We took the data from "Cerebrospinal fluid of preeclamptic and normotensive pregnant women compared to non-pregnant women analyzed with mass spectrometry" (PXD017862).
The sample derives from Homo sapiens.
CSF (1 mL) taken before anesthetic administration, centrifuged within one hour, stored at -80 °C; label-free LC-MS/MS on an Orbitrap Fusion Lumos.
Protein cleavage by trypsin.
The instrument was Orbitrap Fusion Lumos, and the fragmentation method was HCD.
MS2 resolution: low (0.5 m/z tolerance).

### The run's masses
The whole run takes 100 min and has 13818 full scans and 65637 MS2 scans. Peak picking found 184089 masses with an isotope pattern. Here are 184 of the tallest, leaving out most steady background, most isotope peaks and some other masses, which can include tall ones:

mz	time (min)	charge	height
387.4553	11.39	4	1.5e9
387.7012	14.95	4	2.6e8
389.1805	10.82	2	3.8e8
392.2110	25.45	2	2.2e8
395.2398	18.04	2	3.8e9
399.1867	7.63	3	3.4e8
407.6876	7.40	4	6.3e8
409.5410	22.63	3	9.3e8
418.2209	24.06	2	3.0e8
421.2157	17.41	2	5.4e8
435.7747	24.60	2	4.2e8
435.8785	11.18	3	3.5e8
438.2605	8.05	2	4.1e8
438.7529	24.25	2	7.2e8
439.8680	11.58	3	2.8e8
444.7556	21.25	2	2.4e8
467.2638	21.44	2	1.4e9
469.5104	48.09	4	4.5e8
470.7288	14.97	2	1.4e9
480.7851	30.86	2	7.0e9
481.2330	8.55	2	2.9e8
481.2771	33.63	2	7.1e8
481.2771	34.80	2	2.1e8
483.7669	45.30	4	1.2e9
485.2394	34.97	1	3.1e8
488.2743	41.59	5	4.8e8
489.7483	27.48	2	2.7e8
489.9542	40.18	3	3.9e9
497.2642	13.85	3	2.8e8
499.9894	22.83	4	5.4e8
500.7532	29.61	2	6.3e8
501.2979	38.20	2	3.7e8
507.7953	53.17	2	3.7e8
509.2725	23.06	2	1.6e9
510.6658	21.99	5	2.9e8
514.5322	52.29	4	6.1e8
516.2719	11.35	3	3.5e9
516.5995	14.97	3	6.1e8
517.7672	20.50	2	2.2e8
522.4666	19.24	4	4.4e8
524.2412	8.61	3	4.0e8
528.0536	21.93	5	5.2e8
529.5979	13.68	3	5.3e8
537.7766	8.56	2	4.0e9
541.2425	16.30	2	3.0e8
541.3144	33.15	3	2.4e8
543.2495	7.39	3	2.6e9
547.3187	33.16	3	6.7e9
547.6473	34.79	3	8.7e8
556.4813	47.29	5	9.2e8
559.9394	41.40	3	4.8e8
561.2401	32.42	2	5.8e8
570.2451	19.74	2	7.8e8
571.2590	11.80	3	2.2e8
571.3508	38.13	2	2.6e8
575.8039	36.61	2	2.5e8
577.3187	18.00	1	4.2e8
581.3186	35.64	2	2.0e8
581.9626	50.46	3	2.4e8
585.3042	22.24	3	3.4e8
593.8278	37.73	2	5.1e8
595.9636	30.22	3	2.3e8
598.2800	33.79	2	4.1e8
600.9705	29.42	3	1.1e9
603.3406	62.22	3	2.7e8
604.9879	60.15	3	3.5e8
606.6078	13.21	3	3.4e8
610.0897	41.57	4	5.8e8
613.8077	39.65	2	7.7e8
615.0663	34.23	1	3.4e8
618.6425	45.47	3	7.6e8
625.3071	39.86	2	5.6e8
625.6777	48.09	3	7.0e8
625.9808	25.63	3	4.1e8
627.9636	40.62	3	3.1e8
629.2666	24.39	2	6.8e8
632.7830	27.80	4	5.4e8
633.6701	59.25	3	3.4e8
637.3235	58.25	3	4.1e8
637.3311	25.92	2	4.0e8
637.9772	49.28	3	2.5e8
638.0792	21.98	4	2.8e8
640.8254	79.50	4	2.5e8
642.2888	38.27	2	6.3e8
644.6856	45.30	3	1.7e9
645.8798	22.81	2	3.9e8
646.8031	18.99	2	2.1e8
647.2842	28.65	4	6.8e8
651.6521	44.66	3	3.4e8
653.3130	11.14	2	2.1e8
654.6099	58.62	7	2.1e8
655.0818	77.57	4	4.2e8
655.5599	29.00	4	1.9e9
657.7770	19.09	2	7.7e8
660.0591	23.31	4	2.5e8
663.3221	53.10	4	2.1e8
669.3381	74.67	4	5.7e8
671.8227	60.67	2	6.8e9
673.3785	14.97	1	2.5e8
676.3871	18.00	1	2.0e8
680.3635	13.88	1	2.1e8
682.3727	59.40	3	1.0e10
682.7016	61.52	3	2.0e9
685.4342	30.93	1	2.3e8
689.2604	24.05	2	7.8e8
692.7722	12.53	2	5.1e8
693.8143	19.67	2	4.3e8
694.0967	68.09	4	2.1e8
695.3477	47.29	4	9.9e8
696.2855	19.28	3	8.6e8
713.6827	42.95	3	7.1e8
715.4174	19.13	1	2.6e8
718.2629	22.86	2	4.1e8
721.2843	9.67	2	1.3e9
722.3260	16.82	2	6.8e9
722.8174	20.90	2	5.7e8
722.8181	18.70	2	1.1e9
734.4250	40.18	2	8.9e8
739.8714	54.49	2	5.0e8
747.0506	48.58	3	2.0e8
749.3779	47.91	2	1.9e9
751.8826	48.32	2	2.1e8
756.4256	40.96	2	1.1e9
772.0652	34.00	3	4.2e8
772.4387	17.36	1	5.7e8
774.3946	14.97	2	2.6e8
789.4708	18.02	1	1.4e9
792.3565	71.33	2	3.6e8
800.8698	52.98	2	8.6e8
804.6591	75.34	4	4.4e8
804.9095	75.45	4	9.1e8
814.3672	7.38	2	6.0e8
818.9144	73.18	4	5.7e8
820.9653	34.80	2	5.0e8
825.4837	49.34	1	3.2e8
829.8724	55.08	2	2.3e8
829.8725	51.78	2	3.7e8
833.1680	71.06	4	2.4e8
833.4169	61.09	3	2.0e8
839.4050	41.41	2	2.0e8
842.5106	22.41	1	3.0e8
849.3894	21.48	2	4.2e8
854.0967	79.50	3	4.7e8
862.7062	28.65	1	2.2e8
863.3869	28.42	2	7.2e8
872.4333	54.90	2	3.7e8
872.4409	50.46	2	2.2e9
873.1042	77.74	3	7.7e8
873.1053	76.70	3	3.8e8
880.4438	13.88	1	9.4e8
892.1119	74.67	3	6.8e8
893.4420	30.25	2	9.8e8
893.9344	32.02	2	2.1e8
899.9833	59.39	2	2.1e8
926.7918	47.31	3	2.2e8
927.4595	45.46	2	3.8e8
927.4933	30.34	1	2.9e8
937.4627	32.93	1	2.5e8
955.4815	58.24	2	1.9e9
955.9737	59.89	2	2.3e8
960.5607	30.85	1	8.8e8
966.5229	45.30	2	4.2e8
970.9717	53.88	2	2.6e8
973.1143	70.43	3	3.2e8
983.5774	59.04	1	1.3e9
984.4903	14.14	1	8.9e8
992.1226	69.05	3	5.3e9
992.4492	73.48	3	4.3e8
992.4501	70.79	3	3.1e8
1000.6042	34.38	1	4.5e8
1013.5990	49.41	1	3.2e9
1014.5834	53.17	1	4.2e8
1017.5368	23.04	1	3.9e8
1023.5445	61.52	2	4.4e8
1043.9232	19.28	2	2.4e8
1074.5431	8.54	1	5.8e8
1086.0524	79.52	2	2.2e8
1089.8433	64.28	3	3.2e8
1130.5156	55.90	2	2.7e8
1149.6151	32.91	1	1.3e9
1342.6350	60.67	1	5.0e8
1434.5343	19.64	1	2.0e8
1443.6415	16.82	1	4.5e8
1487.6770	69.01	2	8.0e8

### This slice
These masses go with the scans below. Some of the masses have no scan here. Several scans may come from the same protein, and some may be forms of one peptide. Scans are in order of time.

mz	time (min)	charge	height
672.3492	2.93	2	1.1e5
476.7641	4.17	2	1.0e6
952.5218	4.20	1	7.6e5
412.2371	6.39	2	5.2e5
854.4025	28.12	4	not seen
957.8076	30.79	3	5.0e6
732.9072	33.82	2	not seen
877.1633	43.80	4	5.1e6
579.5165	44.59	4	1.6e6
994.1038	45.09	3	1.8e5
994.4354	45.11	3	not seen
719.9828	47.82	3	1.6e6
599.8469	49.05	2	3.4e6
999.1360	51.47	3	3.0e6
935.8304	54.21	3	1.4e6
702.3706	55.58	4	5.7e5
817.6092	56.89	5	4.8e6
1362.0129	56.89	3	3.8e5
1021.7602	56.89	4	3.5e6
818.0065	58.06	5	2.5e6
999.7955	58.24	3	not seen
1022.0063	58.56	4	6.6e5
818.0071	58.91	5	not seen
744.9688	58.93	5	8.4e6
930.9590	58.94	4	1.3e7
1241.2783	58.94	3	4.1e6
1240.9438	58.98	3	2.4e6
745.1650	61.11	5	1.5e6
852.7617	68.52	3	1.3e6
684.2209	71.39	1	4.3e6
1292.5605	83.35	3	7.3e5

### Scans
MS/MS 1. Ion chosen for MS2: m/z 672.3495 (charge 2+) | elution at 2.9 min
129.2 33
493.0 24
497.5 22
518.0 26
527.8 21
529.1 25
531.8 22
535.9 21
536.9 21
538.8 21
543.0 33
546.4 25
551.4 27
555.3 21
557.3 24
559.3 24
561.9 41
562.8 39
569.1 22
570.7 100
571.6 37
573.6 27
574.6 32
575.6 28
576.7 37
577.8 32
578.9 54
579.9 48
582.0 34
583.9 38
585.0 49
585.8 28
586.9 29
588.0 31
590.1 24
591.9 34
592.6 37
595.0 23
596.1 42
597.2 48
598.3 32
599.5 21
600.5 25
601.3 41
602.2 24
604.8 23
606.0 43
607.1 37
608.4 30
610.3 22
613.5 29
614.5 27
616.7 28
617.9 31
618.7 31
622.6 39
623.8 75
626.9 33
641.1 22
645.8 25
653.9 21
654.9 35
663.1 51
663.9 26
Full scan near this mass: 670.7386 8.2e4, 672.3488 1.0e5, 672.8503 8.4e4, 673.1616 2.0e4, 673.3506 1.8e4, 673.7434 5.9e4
Ions assigned:
mz,ion
559.3,b6-NH3+
Sequence: GKSDTSSNHAVLK
Conf.: fairly high
Close rivals: none found

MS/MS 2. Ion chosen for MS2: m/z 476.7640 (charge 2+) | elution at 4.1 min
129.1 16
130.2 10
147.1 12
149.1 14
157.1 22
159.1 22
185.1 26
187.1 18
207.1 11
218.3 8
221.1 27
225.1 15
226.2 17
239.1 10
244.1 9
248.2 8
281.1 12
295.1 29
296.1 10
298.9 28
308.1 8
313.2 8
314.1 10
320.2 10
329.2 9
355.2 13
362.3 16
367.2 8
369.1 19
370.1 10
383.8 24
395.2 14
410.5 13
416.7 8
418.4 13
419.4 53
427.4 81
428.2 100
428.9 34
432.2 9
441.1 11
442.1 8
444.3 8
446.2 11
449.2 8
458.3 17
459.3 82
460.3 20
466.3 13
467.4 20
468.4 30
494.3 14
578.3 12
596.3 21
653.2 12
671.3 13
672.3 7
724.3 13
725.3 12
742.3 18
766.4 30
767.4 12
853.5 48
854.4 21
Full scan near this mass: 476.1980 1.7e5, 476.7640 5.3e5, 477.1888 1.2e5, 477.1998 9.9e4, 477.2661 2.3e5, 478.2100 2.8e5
Ions assigned:
mz,ion
147.1,y1+
248.2,y2+
362.3,y3+
459.3,y4+
596.3,y5+
298.9,y5++
766.4,y7+
383.8,y7++
853.5,y8+
427.4,y8++
187.1,b2+
244.1,b3+
494.3,b5+
129.1,y1-H2O+
578.3,y5-H2O+
226.2,b3-H2O+
159.1,a2+
460.3,y4+ isotope
767.4,y7+ isotope
854.4,y8+ isotope
Sequence: VSGLHPNTK
Conf.: high
Close rivals: none found

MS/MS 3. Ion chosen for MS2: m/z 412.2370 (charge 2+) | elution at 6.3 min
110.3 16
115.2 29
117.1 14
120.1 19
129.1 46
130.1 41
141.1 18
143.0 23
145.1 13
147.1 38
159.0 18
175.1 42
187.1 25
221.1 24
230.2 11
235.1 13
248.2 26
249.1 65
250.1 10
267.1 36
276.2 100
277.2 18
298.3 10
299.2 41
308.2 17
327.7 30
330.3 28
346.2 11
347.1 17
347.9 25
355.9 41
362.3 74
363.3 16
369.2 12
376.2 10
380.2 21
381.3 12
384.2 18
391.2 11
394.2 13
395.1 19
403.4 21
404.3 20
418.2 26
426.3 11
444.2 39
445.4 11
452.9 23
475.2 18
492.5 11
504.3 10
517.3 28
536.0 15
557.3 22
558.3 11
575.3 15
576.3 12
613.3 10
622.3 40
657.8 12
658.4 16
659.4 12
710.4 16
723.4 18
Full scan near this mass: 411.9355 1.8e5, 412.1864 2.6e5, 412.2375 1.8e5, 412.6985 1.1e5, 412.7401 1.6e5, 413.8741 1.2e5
Ions assigned:
mz,ion
147.1,y1+
248.2,y2+
444.2,y4+
557.3,y5+
347.9,y6++
267.1,b2+
380.2,b3+
129.1,y1-H2O+
249.1,b2-H2O+
362.3,b3-H2O+
403.4,precursor-H2O++
363.3,b3-H2O+ isotope
445.4,y4+ isotope
Sequence: EHLPVTK
Conf.: high
Close rivals: none found

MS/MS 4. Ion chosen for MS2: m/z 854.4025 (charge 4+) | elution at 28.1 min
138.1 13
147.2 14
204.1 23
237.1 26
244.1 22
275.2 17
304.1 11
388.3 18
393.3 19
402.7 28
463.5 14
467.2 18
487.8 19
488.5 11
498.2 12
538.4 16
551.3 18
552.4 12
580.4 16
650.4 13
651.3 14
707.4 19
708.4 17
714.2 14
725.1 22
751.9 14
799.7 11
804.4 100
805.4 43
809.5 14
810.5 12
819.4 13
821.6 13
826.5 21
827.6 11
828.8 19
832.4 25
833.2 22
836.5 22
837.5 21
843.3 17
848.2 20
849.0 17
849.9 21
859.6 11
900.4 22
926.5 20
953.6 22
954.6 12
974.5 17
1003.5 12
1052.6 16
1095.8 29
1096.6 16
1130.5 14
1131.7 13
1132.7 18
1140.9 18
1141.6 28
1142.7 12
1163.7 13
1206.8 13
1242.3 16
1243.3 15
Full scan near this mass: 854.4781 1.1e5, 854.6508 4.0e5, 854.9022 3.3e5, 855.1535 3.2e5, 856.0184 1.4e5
Ions assigned:
mz,ion
275.2,y5++
650.4,y6+
707.4,y7+
804.4,y8+
1003.5,y10+
393.3,b4+
714.2,b7+
926.5,b9+
809.5,b16++
1206.8,b23++
1242.3,b24++
805.4,y8+ isotope
Sequence: AALHPSHPDPVTVTGHVTESSC[Carbamidomethyl]MAQPGTDATSR
Conf.: fairly high
Close rivals: none found

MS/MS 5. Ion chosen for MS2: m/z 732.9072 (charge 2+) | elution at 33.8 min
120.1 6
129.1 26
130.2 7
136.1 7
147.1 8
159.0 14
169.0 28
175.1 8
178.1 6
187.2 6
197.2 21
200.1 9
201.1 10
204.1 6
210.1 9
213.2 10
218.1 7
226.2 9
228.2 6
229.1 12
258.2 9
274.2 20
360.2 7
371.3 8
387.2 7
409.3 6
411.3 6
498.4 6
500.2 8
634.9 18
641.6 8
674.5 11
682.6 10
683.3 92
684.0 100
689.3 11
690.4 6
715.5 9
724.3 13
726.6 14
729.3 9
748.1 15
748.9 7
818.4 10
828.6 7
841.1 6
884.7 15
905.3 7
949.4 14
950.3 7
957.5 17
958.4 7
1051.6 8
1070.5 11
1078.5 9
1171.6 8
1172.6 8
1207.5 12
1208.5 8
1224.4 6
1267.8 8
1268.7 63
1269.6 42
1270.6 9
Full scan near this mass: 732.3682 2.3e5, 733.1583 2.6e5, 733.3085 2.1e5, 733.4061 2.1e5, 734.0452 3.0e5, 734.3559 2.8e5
Ions assigned:
mz,ion
175.1,y1+
274.2,y2+
371.3,y3+
500.2,y4+
729.3,y6+
828.6,y7+
957.5,y8+
1070.5,y9+
1171.6,y10+
1268.7,y11+
634.9,y11++
683.3,y12++
197.2,b2+
674.5,y12-H2O++
169.0,a2+
958.4,y8+ isotope
1269.6,y11+ isotope
Sequence: VPPTLEVTQQ[Deamidated]PVR
Conf.: medium
Close rivals: VPPTLEVTQ[Deamidated]QPVR, very low

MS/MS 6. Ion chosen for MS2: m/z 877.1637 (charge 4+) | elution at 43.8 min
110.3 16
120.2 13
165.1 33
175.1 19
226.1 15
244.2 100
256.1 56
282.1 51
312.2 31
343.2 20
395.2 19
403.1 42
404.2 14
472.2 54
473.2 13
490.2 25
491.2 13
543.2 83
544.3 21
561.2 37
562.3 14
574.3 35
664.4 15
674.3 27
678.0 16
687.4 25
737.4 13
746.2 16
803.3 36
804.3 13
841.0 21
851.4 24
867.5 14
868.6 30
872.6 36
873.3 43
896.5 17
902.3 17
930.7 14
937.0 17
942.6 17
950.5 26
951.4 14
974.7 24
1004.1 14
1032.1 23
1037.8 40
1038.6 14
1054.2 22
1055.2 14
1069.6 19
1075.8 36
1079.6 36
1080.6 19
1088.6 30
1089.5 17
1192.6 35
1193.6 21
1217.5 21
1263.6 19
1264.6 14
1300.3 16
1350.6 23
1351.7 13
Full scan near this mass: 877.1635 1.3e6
Ions assigned:
mz,ion
175.1,y1+
404.2,y3+
574.3,y5+
687.4,y6+
1088.6,y9+
1217.5,y10+
678.0,y11++
937.0,y16++
674.3,y17+++
1054.2,y18++
1300.3,y22++
1004.1,y26+++
1037.8,y27+++
282.1,b3+
395.2,b4+
930.7,b17++
664.4,b7-H2O+
873.3,y7+ or b16++
872.6,precursor-H2O++++
120.2,imm F
1089.5,y9+ isotope
Sequence: SGHLTSVHSPEEHSFINSFGHENTWIGLNDR with an M+1 precursor
Conf.: fairly high
Close rivals: none found

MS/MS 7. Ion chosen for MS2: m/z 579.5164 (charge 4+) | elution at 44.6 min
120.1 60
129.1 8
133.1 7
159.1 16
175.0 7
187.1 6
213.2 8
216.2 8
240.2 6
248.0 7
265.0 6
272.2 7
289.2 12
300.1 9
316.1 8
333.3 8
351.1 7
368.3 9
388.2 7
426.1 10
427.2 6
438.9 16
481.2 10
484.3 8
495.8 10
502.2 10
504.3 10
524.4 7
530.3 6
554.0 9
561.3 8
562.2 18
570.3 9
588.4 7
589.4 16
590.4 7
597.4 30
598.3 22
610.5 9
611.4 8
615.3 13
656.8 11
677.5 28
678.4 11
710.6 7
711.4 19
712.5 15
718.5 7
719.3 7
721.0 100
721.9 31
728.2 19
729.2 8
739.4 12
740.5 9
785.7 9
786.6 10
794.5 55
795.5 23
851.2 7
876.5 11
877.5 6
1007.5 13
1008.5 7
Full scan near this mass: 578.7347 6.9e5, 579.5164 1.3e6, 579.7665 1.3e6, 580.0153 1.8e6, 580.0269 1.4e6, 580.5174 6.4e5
Ions assigned:
mz,ion
175.0,y1+
289.2,y2+
610.5,y5+
739.4,y6+
876.5,y7+
438.9,y7++
1007.5,y8+
504.3,y8++
554.0,y9++
597.4,y10++
677.5,y11++
721.0,y12++
481.2,y12+++
794.5,y13++
316.1,b2+
615.3,b5+
728.2,b6+
588.4,y10-H2O++
484.3,b4-NH3+
426.1,y3+ or b3-H2O+
711.4,b12-H2O++ or b6-NH3+
120.1,imm F
159.1,imm W
729.2,b6+ isotope
877.5,y7+ isotope
1008.5,y8+ isotope
Sequence: WQ[Deamidated]QGNIFSC[Carbamidomethyl]SVMHEALHNR
Conf.: fairly high
Close rivals: WQQ[Deamidated]GNIFSC[Carbamidomethyl]SVMHEALHNR, very low

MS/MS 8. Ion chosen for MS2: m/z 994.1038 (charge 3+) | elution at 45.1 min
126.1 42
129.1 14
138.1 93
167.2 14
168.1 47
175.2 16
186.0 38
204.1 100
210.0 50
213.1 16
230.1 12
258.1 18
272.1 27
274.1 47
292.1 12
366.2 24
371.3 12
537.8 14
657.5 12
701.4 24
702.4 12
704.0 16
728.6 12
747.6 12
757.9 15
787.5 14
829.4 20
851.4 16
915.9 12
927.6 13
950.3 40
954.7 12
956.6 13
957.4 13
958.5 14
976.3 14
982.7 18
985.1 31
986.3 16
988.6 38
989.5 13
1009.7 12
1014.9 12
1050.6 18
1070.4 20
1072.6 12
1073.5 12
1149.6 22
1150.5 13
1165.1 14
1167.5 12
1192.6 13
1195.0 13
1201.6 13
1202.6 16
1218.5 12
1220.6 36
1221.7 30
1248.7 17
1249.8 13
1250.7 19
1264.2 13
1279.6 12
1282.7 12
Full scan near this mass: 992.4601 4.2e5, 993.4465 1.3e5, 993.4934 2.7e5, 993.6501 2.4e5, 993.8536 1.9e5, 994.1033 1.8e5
Ions assigned:
mz,ion
175.2,y1+
272.1,y2+
371.3,y3+
186.0,y3++
701.4,y6+
829.4,y7+
1072.6,y9+
1201.6,y10+
787.5,y13++
988.6,y16++
258.1,b2+
851.4,b8+
230.1,a2+
702.4,y6+ isotope
Sequence: C[Carbamidomethyl]PPGAHAC[Carbamidomethyl]GPC[Carbamidomethyl]LQ[Deamidated]PFQEDQQGLC[Carbamidomethyl]VPR
Conf.: very low
Close rivals: C[Carbamidomethyl]PPGAHAC[Carbamidomethyl]GPC[Carbamidomethyl]LQPFQEDQ[Deamidated]QGLC[Carbamidomethyl]VPR, very low; C[Carbamidomethyl]PPGAHAC[Carbamidomethyl]GPC[Carbamidomethyl]LQPFQ[Deamidated]EDQQGLC[Carbamidomethyl]VPR, very low

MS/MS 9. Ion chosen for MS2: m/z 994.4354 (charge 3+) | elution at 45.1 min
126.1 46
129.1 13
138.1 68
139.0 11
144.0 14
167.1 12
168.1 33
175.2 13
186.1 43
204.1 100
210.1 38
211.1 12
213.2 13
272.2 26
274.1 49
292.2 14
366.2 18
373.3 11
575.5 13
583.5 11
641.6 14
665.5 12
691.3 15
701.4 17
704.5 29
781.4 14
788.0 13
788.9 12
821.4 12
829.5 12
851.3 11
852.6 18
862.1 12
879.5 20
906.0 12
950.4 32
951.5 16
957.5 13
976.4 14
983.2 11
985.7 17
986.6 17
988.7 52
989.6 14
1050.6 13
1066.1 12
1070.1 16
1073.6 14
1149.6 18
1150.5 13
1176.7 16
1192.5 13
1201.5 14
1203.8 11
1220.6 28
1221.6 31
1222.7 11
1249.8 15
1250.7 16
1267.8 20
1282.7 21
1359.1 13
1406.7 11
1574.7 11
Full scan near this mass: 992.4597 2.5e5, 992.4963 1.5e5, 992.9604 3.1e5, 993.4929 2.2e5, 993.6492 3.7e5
Ions assigned:
mz,ion
175.2,y1+
272.2,y2+
186.1,y3++
701.4,y6+
829.5,y7+
957.5,y8+
1201.5,y10+
1574.7,y13+
788.0,y13++
988.7,y16++
1249.8,y21++
691.3,b7+
851.3,b8+
583.5,b11++
1406.7,b13+
Sequence: C[Carbamidomethyl]PPGAHAC[Carbamidomethyl]GPC[Carbamidomethyl]LQPFQ[Deamidated]EDQQGLC[Carbamidomethyl]VPR with an M+1 precursor
Conf.: medium
Close rivals: C[Carbamidomethyl]PPGAHAC[Carbamidomethyl]GPC[Carbamidomethyl]LQ[Deamidated]PFQ[Deamidated]EDQQGLC[Carbamidomethyl]VPR, very low

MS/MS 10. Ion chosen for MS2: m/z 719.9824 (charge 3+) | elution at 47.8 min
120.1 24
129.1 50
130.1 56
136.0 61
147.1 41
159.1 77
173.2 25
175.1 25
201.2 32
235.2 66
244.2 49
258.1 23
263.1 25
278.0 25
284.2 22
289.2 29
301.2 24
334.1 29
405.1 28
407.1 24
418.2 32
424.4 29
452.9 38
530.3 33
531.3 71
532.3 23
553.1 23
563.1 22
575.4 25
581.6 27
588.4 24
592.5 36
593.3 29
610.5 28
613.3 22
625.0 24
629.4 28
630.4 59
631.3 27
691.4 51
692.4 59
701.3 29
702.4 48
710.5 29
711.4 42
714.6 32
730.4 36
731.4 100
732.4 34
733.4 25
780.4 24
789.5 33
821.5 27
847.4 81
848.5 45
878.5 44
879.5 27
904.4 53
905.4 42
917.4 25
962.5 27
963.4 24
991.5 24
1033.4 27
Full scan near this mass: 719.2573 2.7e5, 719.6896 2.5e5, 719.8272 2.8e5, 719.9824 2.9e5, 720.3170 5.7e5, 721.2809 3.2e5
Ions assigned:
mz,ion
175.1,y1+
289.2,y2+
418.2,y3+
531.3,y4+
630.4,y5+
731.4,y6+
917.4,y7+
263.1,b2+
592.5,b10++
613.3,y5-NH3+
405.1,b3-H2O+
235.2,a2+
136.0,imm Y
159.1,imm W
532.3,y4+ isotope
631.3,y5+ isotope
732.4,y6+ isotope
Sequence: VYC[Carbamidomethyl]DMNTENGGWTVIQ[Deamidated]NR
Conf.: medium
Close rivals: VYC[Carbamidomethyl]DMNTENGGWTVIQN[Deamidated]R, very low

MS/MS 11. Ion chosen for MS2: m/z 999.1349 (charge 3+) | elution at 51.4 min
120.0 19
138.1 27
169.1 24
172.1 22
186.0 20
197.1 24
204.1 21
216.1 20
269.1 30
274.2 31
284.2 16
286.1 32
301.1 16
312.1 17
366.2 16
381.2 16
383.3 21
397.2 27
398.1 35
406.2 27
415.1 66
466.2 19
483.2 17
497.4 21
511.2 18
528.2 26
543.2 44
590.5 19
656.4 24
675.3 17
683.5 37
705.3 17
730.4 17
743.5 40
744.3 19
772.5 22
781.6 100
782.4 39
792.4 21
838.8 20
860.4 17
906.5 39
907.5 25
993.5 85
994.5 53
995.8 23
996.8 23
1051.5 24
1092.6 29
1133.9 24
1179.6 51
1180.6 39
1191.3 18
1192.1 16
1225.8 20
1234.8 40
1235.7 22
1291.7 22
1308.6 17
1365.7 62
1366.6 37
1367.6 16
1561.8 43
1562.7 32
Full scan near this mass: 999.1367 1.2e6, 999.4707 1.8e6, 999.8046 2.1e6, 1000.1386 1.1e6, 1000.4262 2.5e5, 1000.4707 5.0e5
Ions assigned:
mz,ion
406.2,y4+
543.2,y5+
656.4,y6+
743.5,y7+
906.5,y8+
993.5,y9+
497.4,y9++
1092.6,y10+
1179.6,y11+
590.5,y11++
1308.6,y12+
1365.7,y13+
683.5,y13++
1561.8,y15+
781.6,y15++
838.8,y16++
995.8,y19++
1133.9,y21++
1191.3,y22++
1234.8,y23++
172.1,b2+
286.1,b3+
415.1,b4+
528.2,b5+
730.4,b7+
301.1,y3-H2O+
772.5,y15-H2O++
1225.8,y23-H2O++
269.1,b3-NH3+
398.1,b4-NH3+
511.2,b5-NH3+
120.0,imm F
744.3,y7+ isotope
907.5,y8+ isotope
994.5,y9+ isotope
1180.6,y11+ isotope
1366.6,y13+ isotope
1562.7,y15+ isotope
Sequence: NGNELSDFQTNVDPVGESVSYSIHSTAK
Conf.: high
Close rivals: none found

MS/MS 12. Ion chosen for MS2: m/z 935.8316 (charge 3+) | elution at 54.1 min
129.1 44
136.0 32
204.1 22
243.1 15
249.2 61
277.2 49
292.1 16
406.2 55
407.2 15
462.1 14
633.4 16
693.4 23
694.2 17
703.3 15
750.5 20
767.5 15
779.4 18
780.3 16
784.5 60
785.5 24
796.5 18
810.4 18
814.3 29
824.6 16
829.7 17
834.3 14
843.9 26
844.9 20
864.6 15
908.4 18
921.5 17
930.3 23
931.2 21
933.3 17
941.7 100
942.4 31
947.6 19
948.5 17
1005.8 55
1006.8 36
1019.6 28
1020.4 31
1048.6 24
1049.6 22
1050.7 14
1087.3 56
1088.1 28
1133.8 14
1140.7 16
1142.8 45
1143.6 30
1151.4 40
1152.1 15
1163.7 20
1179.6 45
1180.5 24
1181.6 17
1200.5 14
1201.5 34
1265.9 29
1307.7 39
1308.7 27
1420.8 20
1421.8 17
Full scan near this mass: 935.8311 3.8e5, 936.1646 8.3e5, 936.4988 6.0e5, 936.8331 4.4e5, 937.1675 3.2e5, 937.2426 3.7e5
Ions assigned:
mz,ion
784.5,y7+
947.6,y8+
1048.6,y9+
1179.6,y10+
1307.7,y11+
1420.8,y12+
941.7,y16++
1005.8,y17++
1087.3,y18++
1151.4,y19++
277.2,b2+
406.2,b3+
633.4,b5+
796.5,b6+
693.4,b11++
814.3,b13++
1265.9,b21++
767.5,y7-NH3+
249.2,a2+
779.4,y13++ or b6-NH3+
136.0,imm Y
407.2,b3+ isotope
785.5,y7+ isotope
1180.5,y10+ isotope
1308.7,y11+ isotope
1421.8,y12+ isotope
Sequence: YLEVQYKPQVHIQMTYPLQGLTR
Conf.: high
Close rivals: none found

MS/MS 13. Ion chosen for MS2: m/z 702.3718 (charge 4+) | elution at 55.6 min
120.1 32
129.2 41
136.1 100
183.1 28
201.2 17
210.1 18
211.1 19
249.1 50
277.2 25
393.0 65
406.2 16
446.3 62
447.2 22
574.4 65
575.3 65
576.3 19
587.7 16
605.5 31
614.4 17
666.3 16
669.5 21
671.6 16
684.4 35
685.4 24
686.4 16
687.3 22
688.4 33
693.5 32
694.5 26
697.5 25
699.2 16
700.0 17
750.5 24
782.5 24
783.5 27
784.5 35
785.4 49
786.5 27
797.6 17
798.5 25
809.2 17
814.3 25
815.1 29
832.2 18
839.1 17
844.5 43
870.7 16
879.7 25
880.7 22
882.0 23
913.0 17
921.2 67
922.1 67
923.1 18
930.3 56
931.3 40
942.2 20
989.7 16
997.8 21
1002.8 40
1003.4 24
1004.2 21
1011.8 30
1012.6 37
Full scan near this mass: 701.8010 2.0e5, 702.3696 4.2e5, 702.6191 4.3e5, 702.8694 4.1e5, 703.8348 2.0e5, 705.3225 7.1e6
Ions assigned:
mz,ion
446.3,y4+
574.4,y5+
687.3,y6+
784.5,y7+
393.0,y7++
942.2,y16++
882.0,y22+++
277.2,b2+
406.2,b3+
750.5,b12++
930.3,b15++
249.1,a2+
844.5,b21+++ or y21+++
136.1,imm Y
447.2,y4+ isotope
Sequence: YLEVQYKPQ[Deamidated]VHIQMTYPLQGLTR
Conf.: very low
Close rivals: YLEVQYKPQVHIQ[Deamidated]MTYPLQGLTR, very low; YLEVQ[Deamidated]YKPQVHIQMTYPLQGLTR, very low; YLEVQYKPQVHIQMTYPLQ[Deamidated]GLTR, very low

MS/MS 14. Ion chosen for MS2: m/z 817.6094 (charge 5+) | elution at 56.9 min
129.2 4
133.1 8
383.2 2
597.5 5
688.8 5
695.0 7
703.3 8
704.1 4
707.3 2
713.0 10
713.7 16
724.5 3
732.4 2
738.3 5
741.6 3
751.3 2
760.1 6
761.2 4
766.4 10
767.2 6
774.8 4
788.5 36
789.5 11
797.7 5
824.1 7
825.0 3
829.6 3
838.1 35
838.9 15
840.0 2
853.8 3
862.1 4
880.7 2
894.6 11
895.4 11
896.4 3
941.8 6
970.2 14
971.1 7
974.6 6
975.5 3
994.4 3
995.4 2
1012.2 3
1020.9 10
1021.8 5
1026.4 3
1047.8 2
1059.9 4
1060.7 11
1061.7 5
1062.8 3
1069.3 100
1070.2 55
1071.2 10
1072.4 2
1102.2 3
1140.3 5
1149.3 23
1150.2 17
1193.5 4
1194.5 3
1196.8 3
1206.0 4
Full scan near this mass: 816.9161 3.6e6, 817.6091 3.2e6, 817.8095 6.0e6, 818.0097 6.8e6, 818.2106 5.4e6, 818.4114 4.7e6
Ions assigned:
mz,ion
970.2,y16++
1069.3,y18++
713.0,y18+++
1149.3,y19++
766.4,y19+++
1193.5,b12+
703.3,b14++
838.1,b17++
894.6,b18++
974.6,b19++
1102.2,b22++
788.5,b16++ or b23+++
1020.9,y17++ or y27-H2O+++
1194.5,b12+ isotope
Sequence: KAPDAGGC[Carbamidomethyl]LHADPDLGVLC[Carbamidomethyl]PTGC[Carbamidomethyl]QLQEALLQQERPIR
Conf.: fairly high
Close rivals: none found

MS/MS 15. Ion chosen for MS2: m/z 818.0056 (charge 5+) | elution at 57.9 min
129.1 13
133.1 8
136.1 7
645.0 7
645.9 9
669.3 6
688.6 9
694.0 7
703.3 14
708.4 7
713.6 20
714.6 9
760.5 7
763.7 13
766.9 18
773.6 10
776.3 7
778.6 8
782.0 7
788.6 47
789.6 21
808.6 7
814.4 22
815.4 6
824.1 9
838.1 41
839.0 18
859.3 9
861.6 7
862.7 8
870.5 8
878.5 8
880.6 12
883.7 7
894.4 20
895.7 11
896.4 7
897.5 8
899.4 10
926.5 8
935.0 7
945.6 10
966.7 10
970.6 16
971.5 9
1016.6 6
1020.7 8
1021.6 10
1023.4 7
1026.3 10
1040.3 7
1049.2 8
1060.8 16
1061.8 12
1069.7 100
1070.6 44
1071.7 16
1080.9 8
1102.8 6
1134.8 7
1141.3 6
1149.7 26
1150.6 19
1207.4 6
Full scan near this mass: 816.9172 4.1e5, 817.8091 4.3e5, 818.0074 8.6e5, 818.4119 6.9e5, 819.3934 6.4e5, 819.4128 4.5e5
Ions assigned:
mz,ion
926.5,y7+
970.6,y16++
1069.7,y18++
713.6,y18+++
1149.7,y19++
766.9,y19+++
870.5,b9+
645.9,b13++
703.3,b14++
838.1,b17++
1134.8,y9-H2O+
788.6,b16++ or b23+++
894.4,b18++ or y23+++
814.4,precursor-H2O^5
Sequence: KAPDAGGC[Carbamidomethyl]LHADPDLGVLC[Carbamidomethyl]PTGC[Carbamidomethyl]QLQ[Deamidated]EALLQQERPIR with an M+1 precursor
Conf.: low
Close rivals: KAPDAGGC[Carbamidomethyl]LHADPDLGVLC[Carbamidomethyl]PTGC[Carbamidomethyl]Q[Deamidated]LQEALLQQERPIR with an M+1 precursor, low

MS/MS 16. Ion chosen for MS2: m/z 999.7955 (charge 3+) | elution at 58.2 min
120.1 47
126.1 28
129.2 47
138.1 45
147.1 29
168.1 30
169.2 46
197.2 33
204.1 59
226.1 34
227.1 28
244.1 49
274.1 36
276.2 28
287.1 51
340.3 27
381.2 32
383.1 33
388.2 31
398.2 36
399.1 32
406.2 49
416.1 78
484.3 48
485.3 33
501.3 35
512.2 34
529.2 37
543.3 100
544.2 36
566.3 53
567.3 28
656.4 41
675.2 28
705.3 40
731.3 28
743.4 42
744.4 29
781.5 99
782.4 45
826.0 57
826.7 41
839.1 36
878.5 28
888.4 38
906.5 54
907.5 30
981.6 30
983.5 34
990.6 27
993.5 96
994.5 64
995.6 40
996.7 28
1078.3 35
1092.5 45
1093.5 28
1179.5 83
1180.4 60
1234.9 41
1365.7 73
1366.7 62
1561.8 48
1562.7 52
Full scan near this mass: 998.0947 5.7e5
Ions assigned:
mz,ion
147.1,y1+
406.2,y4+
543.3,y5+
656.4,y6+
743.4,y7+
906.5,y8+
993.5,y9+
1092.5,y10+
1179.5,y11+
1365.7,y13+
1561.8,y15+
781.5,y15++
839.1,y16++
888.4,y17++
1234.9,y23++
287.1,b3+
416.1,b4+
529.2,b5+
731.3,b7+
878.5,b8+
512.2,b5-NH3+
120.1,imm F
544.2,y5+ isotope
907.5,y8+ isotope
994.5,y9+ isotope
1093.5,y10+ isotope
1180.4,y11+ isotope
1366.7,y13+ isotope
1562.7,y15+ isotope
Sequence: N[Deamidated]GNELSDFQTNVDPVGESVSYSIHSTAK with an M+1 precursor
Conf.: medium
Close rivals: N[Deamidated]GNELSDFQTN[Deamidated]VDPVGESVSYSIHSTAK, very low; N[Deamidated]GNELSDFQ[Deamidated]TNVDPVGESVSYSIHSTAK, very low

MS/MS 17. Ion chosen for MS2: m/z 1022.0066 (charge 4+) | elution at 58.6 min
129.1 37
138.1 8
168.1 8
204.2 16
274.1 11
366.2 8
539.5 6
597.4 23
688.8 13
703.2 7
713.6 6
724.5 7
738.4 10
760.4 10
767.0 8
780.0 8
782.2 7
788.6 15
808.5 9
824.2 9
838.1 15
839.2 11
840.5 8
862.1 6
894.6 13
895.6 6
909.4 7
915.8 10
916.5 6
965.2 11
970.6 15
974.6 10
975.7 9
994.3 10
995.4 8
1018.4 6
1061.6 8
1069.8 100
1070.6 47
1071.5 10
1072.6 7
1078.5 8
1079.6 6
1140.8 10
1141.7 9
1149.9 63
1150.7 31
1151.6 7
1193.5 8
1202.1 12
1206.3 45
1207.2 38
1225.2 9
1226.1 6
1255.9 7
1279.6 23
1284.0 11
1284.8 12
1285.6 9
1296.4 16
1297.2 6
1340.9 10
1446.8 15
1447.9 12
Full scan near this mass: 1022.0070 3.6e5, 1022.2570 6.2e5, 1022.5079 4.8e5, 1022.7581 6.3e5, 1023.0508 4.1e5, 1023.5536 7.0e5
Ions assigned:
mz,ion
862.1,y14++
970.6,y16++
1069.8,y18++
713.6,y18+++
1149.9,y19++
767.0,y19+++
1206.3,y20++
1255.9,y21++
1284.0,y22++
1340.9,y23++
1446.8,y25++
1078.5,b11+
1193.5,b12+
703.2,b14++
838.1,b17++
894.6,b18++
974.6,b19++
909.4,y7-NH3+
1140.8,y19-H2O++
1061.6,b11-NH3+
597.4,b7+ or b12++
788.6,b16++ or b23+++
965.2,y25+++ or b19-H2O++
1079.6,b11+ isotope
Sequence: KAPDAGGC[Carbamidomethyl]LHADPDLGVLC[Carbamidomethyl]PTGC[Carbamidomethyl]Q[Deamidated]LQEALLQQERPIR
Conf.: very low
Close rivals: KAPDAGGC[Carbamidomethyl]LHADPDLGVLC[Carbamidomethyl]PTGC[Carbamidomethyl]QLQ[Deamidated]EALLQQERPIR, very low; KAPDAGGC[Carbamidomethyl]LHADPDLGVLC[Carbamidomethyl]PTGC[Carbamidomethyl]QLQEALLQQ[Deamidated]ERPIR, very low; KAPDAGGC[Carbamidomethyl]LHADPDLGVLC[Carbamidomethyl]PTGC[Carbamidomethyl]QLQEALLQ[Deamidated]QERPIR, very low

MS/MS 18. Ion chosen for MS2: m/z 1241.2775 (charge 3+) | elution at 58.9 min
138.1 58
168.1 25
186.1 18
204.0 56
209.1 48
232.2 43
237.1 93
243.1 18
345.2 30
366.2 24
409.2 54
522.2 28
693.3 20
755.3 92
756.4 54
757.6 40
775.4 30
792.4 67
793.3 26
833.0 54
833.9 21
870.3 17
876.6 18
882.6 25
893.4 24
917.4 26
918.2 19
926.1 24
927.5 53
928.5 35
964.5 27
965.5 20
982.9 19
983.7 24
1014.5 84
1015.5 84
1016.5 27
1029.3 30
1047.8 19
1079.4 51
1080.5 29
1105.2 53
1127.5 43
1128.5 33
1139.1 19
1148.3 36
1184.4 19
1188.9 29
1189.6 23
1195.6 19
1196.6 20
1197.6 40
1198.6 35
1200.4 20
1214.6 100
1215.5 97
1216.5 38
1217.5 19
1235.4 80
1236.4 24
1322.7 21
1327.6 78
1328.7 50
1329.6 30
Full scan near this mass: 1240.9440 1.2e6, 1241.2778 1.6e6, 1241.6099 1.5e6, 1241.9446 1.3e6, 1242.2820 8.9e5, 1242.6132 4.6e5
Ions assigned:
mz,ion
232.2,y2+
345.2,y3+
755.3,y6+
870.3,y7+
927.5,y8+
1014.5,y9+
1127.5,y10+
1214.6,y11+
1327.6,y12+
1029.3,y19++
1200.4,y23++
1195.6,y35+++
237.1,b2+
409.2,b4+
522.2,b5+
693.3,b7+
792.4,b8+
893.4,b9+
964.5,b10+
1079.4,b11+
1322.7,b13+
833.0,b17++
882.6,b18++
926.1,b19++
982.9,b20++
1148.3,b23++
1197.6,b24++
1196.6,y11-H2O+
1189.6,b12-H2O+
1139.1,b23-H2O++
209.1,a2+
756.4,y6+ isotope
793.3,b8+ isotope
928.5,y8+ isotope
965.5,b10+ isotope
1080.5,b11+ isotope
1128.5,y10+ isotope
1328.7,y12+ isotope
Sequence: HVGDLGNVTADKDGVADVSIEDSVISLSGDHC[Carbamidomethyl]IIGR with an M+1 precursor
Conf.: fairly high
Close rivals: none found

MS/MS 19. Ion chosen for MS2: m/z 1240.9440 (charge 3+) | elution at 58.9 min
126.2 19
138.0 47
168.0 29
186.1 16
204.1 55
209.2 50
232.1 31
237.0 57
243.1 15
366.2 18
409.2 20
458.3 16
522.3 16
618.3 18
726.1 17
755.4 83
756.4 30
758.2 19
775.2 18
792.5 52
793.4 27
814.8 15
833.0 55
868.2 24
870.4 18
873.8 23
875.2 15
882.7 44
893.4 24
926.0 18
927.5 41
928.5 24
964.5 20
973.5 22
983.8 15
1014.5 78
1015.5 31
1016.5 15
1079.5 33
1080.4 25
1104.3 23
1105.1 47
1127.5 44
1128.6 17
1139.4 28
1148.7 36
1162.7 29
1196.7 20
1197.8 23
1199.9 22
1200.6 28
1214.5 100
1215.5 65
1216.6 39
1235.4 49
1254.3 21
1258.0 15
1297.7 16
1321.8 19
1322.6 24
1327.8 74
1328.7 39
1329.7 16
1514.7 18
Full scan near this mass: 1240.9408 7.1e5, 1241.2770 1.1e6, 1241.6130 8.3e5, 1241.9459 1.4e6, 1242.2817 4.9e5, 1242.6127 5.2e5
Ions assigned:
mz,ion
232.1,y2+
458.3,y4+
618.3,y5+
755.4,y6+
870.4,y7+
927.5,y8+
1014.5,y9+
1127.5,y10+
1214.5,y11+
1327.8,y12+
814.8,y15++
1258.0,y24++
1321.8,y25++
1514.7,y29++
237.0,b2+
409.2,b4+
522.3,b5+
792.5,b8+
893.4,b9+
964.5,b10+
1079.5,b11+
1322.6,b13+
833.0,b17++
882.7,b18++
926.0,b19++
1197.8,b24++
1254.3,b25++
1297.7,b26++
1196.7,y11-H2O+
973.5,b20-H2O++
209.2,a2+
1162.7,y22-H2O++ or y34+++
756.4,y6+ isotope
793.4,b8+ isotope
928.5,y8+ isotope
1015.5,y9+ isotope
1080.4,b11+ isotope
1128.6,y10+ isotope
1215.5,y11+ isotope
1328.7,y12+ isotope
Sequence: HVGDLGNVTADKDGVADVSIEDSVISLSGDHC[Carbamidomethyl]IIGR
Conf.: high
Close rivals: none found

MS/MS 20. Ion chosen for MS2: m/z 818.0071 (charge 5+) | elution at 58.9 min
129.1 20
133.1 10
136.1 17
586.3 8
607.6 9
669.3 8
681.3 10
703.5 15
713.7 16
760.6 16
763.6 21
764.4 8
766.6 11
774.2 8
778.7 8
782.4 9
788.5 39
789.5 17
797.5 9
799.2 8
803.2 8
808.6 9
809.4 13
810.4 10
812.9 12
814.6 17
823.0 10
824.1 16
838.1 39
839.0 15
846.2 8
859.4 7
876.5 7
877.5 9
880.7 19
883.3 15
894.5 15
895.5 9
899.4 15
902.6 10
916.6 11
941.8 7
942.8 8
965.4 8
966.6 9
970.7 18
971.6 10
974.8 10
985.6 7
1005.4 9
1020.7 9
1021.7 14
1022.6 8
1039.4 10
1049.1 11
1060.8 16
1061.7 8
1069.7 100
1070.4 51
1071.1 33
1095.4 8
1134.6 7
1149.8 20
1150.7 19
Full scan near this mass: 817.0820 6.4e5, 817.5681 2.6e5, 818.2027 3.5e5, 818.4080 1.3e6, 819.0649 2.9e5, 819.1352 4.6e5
Ions assigned:
mz,ion
1039.4,y8+
797.5,y13++
970.7,y16++
1069.7,y18++
713.7,y18+++
1149.8,y19++
703.5,b14++
838.1,b17++
974.8,b19++
1134.6,y9-H2O+
965.4,b19-H2O++
788.5,b16++ or b23+++
894.5,b18++ or y23+++
Sequence: KAPDAGGC[Carbamidomethyl]LHADPDLGVLC[Carbamidomethyl]PTGC[Carbamidomethyl]Q[Deamidated]LQEALLQQERPIR with an M+1 precursor
Conf.: low
Close rivals: KAPDAGGC[Carbamidomethyl]LHADPDLGVLC[Carbamidomethyl]PTGC[Carbamidomethyl]QLQ[Deamidated]EALLQQERPIR with an M+1 precursor, very low

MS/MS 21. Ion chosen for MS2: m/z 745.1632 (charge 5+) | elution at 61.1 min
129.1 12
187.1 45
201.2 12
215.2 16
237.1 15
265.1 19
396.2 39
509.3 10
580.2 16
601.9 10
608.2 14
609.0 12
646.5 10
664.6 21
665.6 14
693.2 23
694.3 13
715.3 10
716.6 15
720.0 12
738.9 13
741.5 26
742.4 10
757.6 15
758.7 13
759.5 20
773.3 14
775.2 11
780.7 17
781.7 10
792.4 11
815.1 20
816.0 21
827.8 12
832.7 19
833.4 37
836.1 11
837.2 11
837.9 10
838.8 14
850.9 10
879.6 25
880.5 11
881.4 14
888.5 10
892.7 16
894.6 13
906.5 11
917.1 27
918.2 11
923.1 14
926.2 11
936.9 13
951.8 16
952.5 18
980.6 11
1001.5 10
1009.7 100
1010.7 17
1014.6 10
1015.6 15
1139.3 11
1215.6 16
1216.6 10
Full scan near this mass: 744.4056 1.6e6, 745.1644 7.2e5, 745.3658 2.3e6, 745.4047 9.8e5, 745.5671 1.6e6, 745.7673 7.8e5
Ions assigned: none
Sequence: unidentified

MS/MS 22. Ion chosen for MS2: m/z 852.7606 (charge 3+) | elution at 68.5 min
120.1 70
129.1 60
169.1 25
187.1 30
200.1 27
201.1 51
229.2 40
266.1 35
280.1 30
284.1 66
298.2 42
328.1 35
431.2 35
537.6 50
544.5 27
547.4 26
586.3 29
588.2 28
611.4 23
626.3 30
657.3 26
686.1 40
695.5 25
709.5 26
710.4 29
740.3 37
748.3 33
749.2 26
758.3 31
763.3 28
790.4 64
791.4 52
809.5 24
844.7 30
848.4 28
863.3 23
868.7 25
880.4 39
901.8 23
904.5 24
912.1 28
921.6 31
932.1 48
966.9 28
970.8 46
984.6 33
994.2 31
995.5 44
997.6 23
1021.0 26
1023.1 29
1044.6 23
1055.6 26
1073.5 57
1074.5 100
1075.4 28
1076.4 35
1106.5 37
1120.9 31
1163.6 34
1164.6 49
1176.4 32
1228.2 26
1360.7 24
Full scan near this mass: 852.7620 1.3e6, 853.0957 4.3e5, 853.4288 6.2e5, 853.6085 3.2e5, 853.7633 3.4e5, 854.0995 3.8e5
Ions assigned: none
Sequence: unknown

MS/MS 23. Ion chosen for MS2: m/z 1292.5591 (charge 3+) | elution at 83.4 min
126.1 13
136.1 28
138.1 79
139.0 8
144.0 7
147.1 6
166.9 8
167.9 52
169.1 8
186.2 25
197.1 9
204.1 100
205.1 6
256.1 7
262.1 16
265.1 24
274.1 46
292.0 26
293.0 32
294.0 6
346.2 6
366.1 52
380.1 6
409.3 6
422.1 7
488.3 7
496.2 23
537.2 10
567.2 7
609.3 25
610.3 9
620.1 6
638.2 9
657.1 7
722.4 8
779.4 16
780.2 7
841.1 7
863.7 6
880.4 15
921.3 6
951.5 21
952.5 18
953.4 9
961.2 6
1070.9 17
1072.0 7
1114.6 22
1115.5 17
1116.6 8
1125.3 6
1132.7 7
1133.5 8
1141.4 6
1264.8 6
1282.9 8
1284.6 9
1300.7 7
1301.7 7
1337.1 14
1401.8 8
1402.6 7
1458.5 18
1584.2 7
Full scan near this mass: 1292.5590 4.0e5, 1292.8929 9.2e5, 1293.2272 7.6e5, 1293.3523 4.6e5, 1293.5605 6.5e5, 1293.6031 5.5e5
Ions assigned:
mz,ion
147.1,y1+
262.1,y2+
409.3,y3+
496.2,y4+
609.3,y5+
722.4,y6+
779.4,y7+
880.4,y8+
951.5,y9+
1114.6,y10+
1300.7,y11+
1401.8,y12+
1070.9,y18++
1264.8,y22++
1337.1,y24++
1458.5,y27++
293.0,b2+
422.1,b3+
537.2,b4+
638.2,b5+
961.2,b7+
1133.5,b9+
567.2,b9++
265.1,a2+
136.1,imm Y
610.3,y5+ isotope
1115.5,y10+ isotope
1301.7,y11+ isotope
1402.6,y12+ isotope
Sequence: YQ[Deamidated]EDTC[Carbamidomethyl]YGDAGSAFAVHDLEEDTWYATGILSFDK
Conf.: fairly high
Close rivals: none found

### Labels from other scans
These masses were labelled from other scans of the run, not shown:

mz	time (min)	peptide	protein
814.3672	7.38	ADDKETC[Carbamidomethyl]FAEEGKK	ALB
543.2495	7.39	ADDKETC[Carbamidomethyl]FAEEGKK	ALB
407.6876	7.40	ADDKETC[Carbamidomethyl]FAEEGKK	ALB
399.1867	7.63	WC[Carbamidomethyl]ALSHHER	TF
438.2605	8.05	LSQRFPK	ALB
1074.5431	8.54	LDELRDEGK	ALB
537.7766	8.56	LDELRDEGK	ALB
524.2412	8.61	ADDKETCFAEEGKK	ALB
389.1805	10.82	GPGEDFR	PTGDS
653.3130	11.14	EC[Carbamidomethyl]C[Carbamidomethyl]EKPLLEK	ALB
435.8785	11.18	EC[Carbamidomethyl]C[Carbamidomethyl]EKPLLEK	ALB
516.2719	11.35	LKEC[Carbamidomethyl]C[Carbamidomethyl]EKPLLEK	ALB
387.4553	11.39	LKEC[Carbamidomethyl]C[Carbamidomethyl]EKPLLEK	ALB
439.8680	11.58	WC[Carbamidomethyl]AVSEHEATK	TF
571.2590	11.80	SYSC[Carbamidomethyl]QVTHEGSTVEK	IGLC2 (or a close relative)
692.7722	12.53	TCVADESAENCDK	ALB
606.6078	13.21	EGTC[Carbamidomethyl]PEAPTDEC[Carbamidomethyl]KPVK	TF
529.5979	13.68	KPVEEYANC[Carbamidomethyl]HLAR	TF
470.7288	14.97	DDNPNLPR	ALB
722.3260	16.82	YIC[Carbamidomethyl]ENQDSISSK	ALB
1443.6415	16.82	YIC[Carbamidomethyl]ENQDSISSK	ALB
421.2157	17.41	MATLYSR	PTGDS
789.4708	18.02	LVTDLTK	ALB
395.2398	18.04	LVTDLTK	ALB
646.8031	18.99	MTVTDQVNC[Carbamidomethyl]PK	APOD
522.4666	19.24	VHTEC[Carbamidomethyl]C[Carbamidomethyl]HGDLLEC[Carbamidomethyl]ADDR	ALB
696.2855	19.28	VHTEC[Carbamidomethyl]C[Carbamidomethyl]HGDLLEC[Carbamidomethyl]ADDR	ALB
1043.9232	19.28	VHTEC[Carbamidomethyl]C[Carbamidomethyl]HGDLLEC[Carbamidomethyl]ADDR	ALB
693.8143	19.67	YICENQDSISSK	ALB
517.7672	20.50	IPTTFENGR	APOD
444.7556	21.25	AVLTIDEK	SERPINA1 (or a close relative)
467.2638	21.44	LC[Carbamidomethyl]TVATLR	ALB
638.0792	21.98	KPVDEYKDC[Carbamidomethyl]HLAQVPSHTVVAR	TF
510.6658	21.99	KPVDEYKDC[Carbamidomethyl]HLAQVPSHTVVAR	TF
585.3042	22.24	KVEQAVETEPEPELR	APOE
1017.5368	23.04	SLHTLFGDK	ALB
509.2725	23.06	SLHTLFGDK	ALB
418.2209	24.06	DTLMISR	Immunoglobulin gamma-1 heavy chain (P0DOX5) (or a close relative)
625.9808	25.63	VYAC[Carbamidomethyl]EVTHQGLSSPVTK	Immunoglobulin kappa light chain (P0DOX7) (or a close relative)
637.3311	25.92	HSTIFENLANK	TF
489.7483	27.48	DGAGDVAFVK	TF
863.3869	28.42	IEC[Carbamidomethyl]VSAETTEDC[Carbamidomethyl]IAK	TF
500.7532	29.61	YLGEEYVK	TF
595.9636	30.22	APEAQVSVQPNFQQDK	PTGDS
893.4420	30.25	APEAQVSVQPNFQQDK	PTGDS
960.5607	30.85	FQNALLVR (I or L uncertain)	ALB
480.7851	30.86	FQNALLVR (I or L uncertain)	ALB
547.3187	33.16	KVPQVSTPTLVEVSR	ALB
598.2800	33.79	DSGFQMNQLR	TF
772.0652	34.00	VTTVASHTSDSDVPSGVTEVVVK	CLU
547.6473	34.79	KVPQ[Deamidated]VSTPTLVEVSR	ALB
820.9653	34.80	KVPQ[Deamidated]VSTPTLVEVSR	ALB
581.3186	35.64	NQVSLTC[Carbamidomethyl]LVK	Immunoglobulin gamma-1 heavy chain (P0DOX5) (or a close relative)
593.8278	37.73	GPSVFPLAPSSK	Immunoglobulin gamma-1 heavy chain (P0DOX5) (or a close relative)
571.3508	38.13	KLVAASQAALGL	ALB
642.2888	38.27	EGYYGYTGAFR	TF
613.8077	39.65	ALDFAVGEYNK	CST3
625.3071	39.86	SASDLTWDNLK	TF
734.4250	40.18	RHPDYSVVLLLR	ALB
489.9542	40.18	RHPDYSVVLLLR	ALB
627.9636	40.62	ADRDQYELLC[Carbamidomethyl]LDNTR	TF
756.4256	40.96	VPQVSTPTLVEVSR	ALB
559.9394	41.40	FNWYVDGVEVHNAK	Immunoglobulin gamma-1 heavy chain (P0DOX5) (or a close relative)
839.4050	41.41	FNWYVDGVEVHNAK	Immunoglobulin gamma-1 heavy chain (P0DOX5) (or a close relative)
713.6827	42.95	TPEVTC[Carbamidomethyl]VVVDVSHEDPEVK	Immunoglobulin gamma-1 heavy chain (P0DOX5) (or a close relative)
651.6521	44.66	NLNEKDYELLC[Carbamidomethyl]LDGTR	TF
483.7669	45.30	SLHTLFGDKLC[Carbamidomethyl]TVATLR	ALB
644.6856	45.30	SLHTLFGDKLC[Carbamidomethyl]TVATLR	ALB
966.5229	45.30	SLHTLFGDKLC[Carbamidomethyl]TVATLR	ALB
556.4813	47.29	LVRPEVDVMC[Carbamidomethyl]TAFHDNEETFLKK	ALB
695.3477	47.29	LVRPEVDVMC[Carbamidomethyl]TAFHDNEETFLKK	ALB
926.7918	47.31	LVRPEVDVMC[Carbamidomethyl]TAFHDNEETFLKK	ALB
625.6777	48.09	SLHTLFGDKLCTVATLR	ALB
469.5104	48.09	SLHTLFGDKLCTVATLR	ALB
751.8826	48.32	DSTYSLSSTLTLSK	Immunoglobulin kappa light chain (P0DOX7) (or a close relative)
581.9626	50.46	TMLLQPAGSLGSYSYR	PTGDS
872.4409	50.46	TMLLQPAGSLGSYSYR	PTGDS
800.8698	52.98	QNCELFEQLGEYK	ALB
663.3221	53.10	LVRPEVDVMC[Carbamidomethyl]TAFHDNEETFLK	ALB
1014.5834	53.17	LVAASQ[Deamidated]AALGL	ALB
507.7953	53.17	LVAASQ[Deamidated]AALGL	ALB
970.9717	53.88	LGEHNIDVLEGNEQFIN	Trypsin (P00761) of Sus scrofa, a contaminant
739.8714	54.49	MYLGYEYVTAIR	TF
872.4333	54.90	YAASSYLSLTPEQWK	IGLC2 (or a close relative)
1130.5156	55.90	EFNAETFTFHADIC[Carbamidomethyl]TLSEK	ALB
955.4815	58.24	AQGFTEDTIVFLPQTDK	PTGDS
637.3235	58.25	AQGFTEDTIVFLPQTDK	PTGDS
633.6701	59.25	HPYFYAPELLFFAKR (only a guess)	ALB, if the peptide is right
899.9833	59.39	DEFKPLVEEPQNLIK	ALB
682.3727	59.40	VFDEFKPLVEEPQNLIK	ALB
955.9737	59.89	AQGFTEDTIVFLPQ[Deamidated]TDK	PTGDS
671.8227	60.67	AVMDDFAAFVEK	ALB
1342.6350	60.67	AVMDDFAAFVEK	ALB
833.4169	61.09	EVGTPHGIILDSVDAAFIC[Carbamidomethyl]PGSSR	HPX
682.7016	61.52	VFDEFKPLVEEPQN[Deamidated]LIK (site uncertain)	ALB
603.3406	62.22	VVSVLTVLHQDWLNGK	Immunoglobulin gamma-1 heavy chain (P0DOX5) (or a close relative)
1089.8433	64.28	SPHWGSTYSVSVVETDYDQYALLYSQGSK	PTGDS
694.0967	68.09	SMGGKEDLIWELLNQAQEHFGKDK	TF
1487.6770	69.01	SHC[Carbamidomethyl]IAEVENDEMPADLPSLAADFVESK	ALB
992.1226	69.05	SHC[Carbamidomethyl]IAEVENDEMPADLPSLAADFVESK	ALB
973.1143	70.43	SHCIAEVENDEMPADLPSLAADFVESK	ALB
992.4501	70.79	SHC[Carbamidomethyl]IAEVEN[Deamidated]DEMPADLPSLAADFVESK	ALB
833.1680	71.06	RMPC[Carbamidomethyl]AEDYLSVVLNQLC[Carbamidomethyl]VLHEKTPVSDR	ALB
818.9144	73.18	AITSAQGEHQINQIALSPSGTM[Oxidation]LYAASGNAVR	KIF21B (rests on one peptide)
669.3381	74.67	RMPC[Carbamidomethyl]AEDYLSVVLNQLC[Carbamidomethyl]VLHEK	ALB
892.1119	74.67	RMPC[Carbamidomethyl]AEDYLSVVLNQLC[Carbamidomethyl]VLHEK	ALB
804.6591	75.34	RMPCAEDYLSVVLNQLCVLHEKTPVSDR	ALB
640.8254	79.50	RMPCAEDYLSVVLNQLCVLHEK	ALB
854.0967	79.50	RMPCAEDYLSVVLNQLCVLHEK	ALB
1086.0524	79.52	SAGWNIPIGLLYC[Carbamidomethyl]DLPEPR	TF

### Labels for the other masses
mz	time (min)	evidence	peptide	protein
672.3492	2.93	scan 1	GKSDTSSNHAVLK	C1QTNF3
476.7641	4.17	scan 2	VSGLHPNTK	CNTN2
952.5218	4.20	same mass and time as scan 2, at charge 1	VSGLHPNTK	CNTN2
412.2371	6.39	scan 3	EHLPVTK	CNTNAP4
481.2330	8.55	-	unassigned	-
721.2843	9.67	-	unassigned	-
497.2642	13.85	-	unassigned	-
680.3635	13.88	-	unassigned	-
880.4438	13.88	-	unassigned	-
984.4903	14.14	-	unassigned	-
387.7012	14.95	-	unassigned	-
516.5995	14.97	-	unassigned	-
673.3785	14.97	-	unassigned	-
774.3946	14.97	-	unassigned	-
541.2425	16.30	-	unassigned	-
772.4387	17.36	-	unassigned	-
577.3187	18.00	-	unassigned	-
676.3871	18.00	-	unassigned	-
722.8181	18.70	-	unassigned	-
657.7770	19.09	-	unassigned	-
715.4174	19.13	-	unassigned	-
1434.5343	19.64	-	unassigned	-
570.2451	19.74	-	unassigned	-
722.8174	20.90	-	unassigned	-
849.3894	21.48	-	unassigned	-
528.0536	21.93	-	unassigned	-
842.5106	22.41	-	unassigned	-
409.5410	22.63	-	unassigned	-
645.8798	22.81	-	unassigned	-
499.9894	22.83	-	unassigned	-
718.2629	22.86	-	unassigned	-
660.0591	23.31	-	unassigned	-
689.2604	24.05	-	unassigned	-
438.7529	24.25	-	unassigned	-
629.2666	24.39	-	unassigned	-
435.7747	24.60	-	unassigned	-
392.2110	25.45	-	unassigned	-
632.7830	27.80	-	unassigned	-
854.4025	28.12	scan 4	AALHPSHPDPVTVTGHVTESSC[Carbamidomethyl]MAQPGTDATSR	CNTNAP4
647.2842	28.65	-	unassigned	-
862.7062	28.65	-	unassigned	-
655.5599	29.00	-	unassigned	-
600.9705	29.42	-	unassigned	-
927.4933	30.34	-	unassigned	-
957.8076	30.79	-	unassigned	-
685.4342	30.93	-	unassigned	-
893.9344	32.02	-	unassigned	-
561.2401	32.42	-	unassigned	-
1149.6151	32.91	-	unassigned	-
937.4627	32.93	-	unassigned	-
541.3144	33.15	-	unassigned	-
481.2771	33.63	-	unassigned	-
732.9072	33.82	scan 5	VPPTLEVTQQ[Deamidated]PVR (site uncertain)	SIRPA (or a close relative)
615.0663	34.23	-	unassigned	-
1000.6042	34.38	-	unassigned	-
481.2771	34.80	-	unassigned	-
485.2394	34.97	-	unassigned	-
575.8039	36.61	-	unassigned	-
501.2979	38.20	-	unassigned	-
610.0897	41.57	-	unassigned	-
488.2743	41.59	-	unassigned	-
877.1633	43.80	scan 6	SGHLTSVHSPEEHSFINSFGHENTWIGLNDR with an M+1 precursor	NCAN
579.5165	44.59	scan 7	WQ[Deamidated]QGNIFSC[Carbamidomethyl]SVMHEALHNR (site uncertain)	IGHG3
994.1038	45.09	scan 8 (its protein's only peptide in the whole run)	C[Carbamidomethyl]PPGAHAC[Carbamidomethyl]GPC[Carbamidomethyl]LQ[Deamidated]PFQEDQQGLC[Carbamidomethyl]VPR (only a guess)	NPDC1, if the peptide is right (rests on one peptide)
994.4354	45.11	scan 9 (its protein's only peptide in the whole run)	C[Carbamidomethyl]PPGAHAC[Carbamidomethyl]GPC[Carbamidomethyl]LQPFQ[Deamidated]EDQQGLC[Carbamidomethyl]VPR with an M+1 precursor (uncertain)	NPDC1 (rests on one peptide)
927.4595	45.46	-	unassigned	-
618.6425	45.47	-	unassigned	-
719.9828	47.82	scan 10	VYC[Carbamidomethyl]DMNTENGGWTVIQ[Deamidated]NR (site uncertain)	FGB
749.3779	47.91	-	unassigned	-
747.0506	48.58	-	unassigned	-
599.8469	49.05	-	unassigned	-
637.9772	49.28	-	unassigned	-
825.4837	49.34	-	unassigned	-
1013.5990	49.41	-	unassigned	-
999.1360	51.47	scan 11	NGNELSDFQTNVDPVGESVSYSIHSTAK	SIRPA
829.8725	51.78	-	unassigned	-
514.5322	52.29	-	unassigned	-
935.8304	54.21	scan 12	YLEVQYKPQVHIQMTYPLQGLTR	CADM1
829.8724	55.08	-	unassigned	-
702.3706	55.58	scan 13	YLEVQYKPQ[Deamidated]VHIQMTYPLQGLTR (site uncertain)	CADM1
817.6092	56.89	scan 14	KAPDAGGC[Carbamidomethyl]LHADPDLGVLC[Carbamidomethyl]PTGC[Carbamidomethyl]QLQEALLQQERPIR	FGB
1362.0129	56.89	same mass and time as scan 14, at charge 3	KAPDAGGC[Carbamidomethyl]LHADPDLGVLC[Carbamidomethyl]PTGC[Carbamidomethyl]QLQEALLQQERPIR	FGB
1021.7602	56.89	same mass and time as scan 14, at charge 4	KAPDAGGC[Carbamidomethyl]LHADPDLGVLC[Carbamidomethyl]PTGC[Carbamidomethyl]QLQEALLQQERPIR	FGB
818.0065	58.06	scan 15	KAPDAGGC[Carbamidomethyl]LHADPDLGVLC[Carbamidomethyl]PTGC[Carbamidomethyl]QLQ[Deamidated]EALLQQERPIR with an M+1 precursor (uncertain)	FGB
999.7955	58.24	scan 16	N[Deamidated]GNELSDFQTNVDPVGESVSYSIHSTAK with an M+1 precursor (modification uncertain)	SIRPA
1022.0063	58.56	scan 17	KAPDAGGC[Carbamidomethyl]LHADPDLGVLC[Carbamidomethyl]PTGC[Carbamidomethyl]Q[Deamidated]LQEALLQQERPIR (site uncertain)	FGB
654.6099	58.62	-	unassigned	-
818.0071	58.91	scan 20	KAPDAGGC[Carbamidomethyl]LHADPDLGVLC[Carbamidomethyl]PTGC[Carbamidomethyl]Q[Deamidated]LQEALLQQERPIR with an M+1 precursor (uncertain)	FGB, if the peptide is right
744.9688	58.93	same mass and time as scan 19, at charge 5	HVGDLGNVTADKDGVADVSIEDSVISLSGDHC[Carbamidomethyl]IIGR	SOD1
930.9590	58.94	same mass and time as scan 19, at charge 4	HVGDLGNVTADKDGVADVSIEDSVISLSGDHC[Carbamidomethyl]IIGR	SOD1
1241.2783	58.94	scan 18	HVGDLGNVTADKDGVADVSIEDSVISLSGDHC[Carbamidomethyl]IIGR with an M+1 precursor	SOD1
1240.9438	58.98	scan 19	HVGDLGNVTADKDGVADVSIEDSVISLSGDHC[Carbamidomethyl]IIGR	SOD1
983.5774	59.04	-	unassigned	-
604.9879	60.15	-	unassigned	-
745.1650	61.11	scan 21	unassigned	-
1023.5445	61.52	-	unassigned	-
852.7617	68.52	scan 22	unassigned	-
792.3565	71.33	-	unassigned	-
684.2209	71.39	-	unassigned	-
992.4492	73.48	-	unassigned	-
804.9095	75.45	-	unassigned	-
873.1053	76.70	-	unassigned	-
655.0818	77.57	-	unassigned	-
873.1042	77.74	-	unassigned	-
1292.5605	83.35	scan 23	YQ[Deamidated]EDTC[Carbamidomethyl]YGDAGSAFAVHDLEEDTWYATGILSFDK	HP

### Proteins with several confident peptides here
- Scans 3 and 4: 2 peptides of Contactin-associated protein-like 4 (CNTNAP4, Q9C0A0). These scans cover residues 757-763 and 1181-1213 of its 1308 residues.
- Scans 5, 11 and 16: 2 peptides of Tyrosine-protein phosphatase non-receptor type substrate 1 (SIRPA, P78324). These scans cover residues 187-214 and 252-264 of its 504 residues. 1 of the peptides could also come from a close relative.
- Scans 10, 14, 15 and 17: 2 peptides of Fibrinogen beta chain (FGB, P02675). These scans cover residues 88-124 and 268-285 of its 491 residues. Scan 20 may belong here too.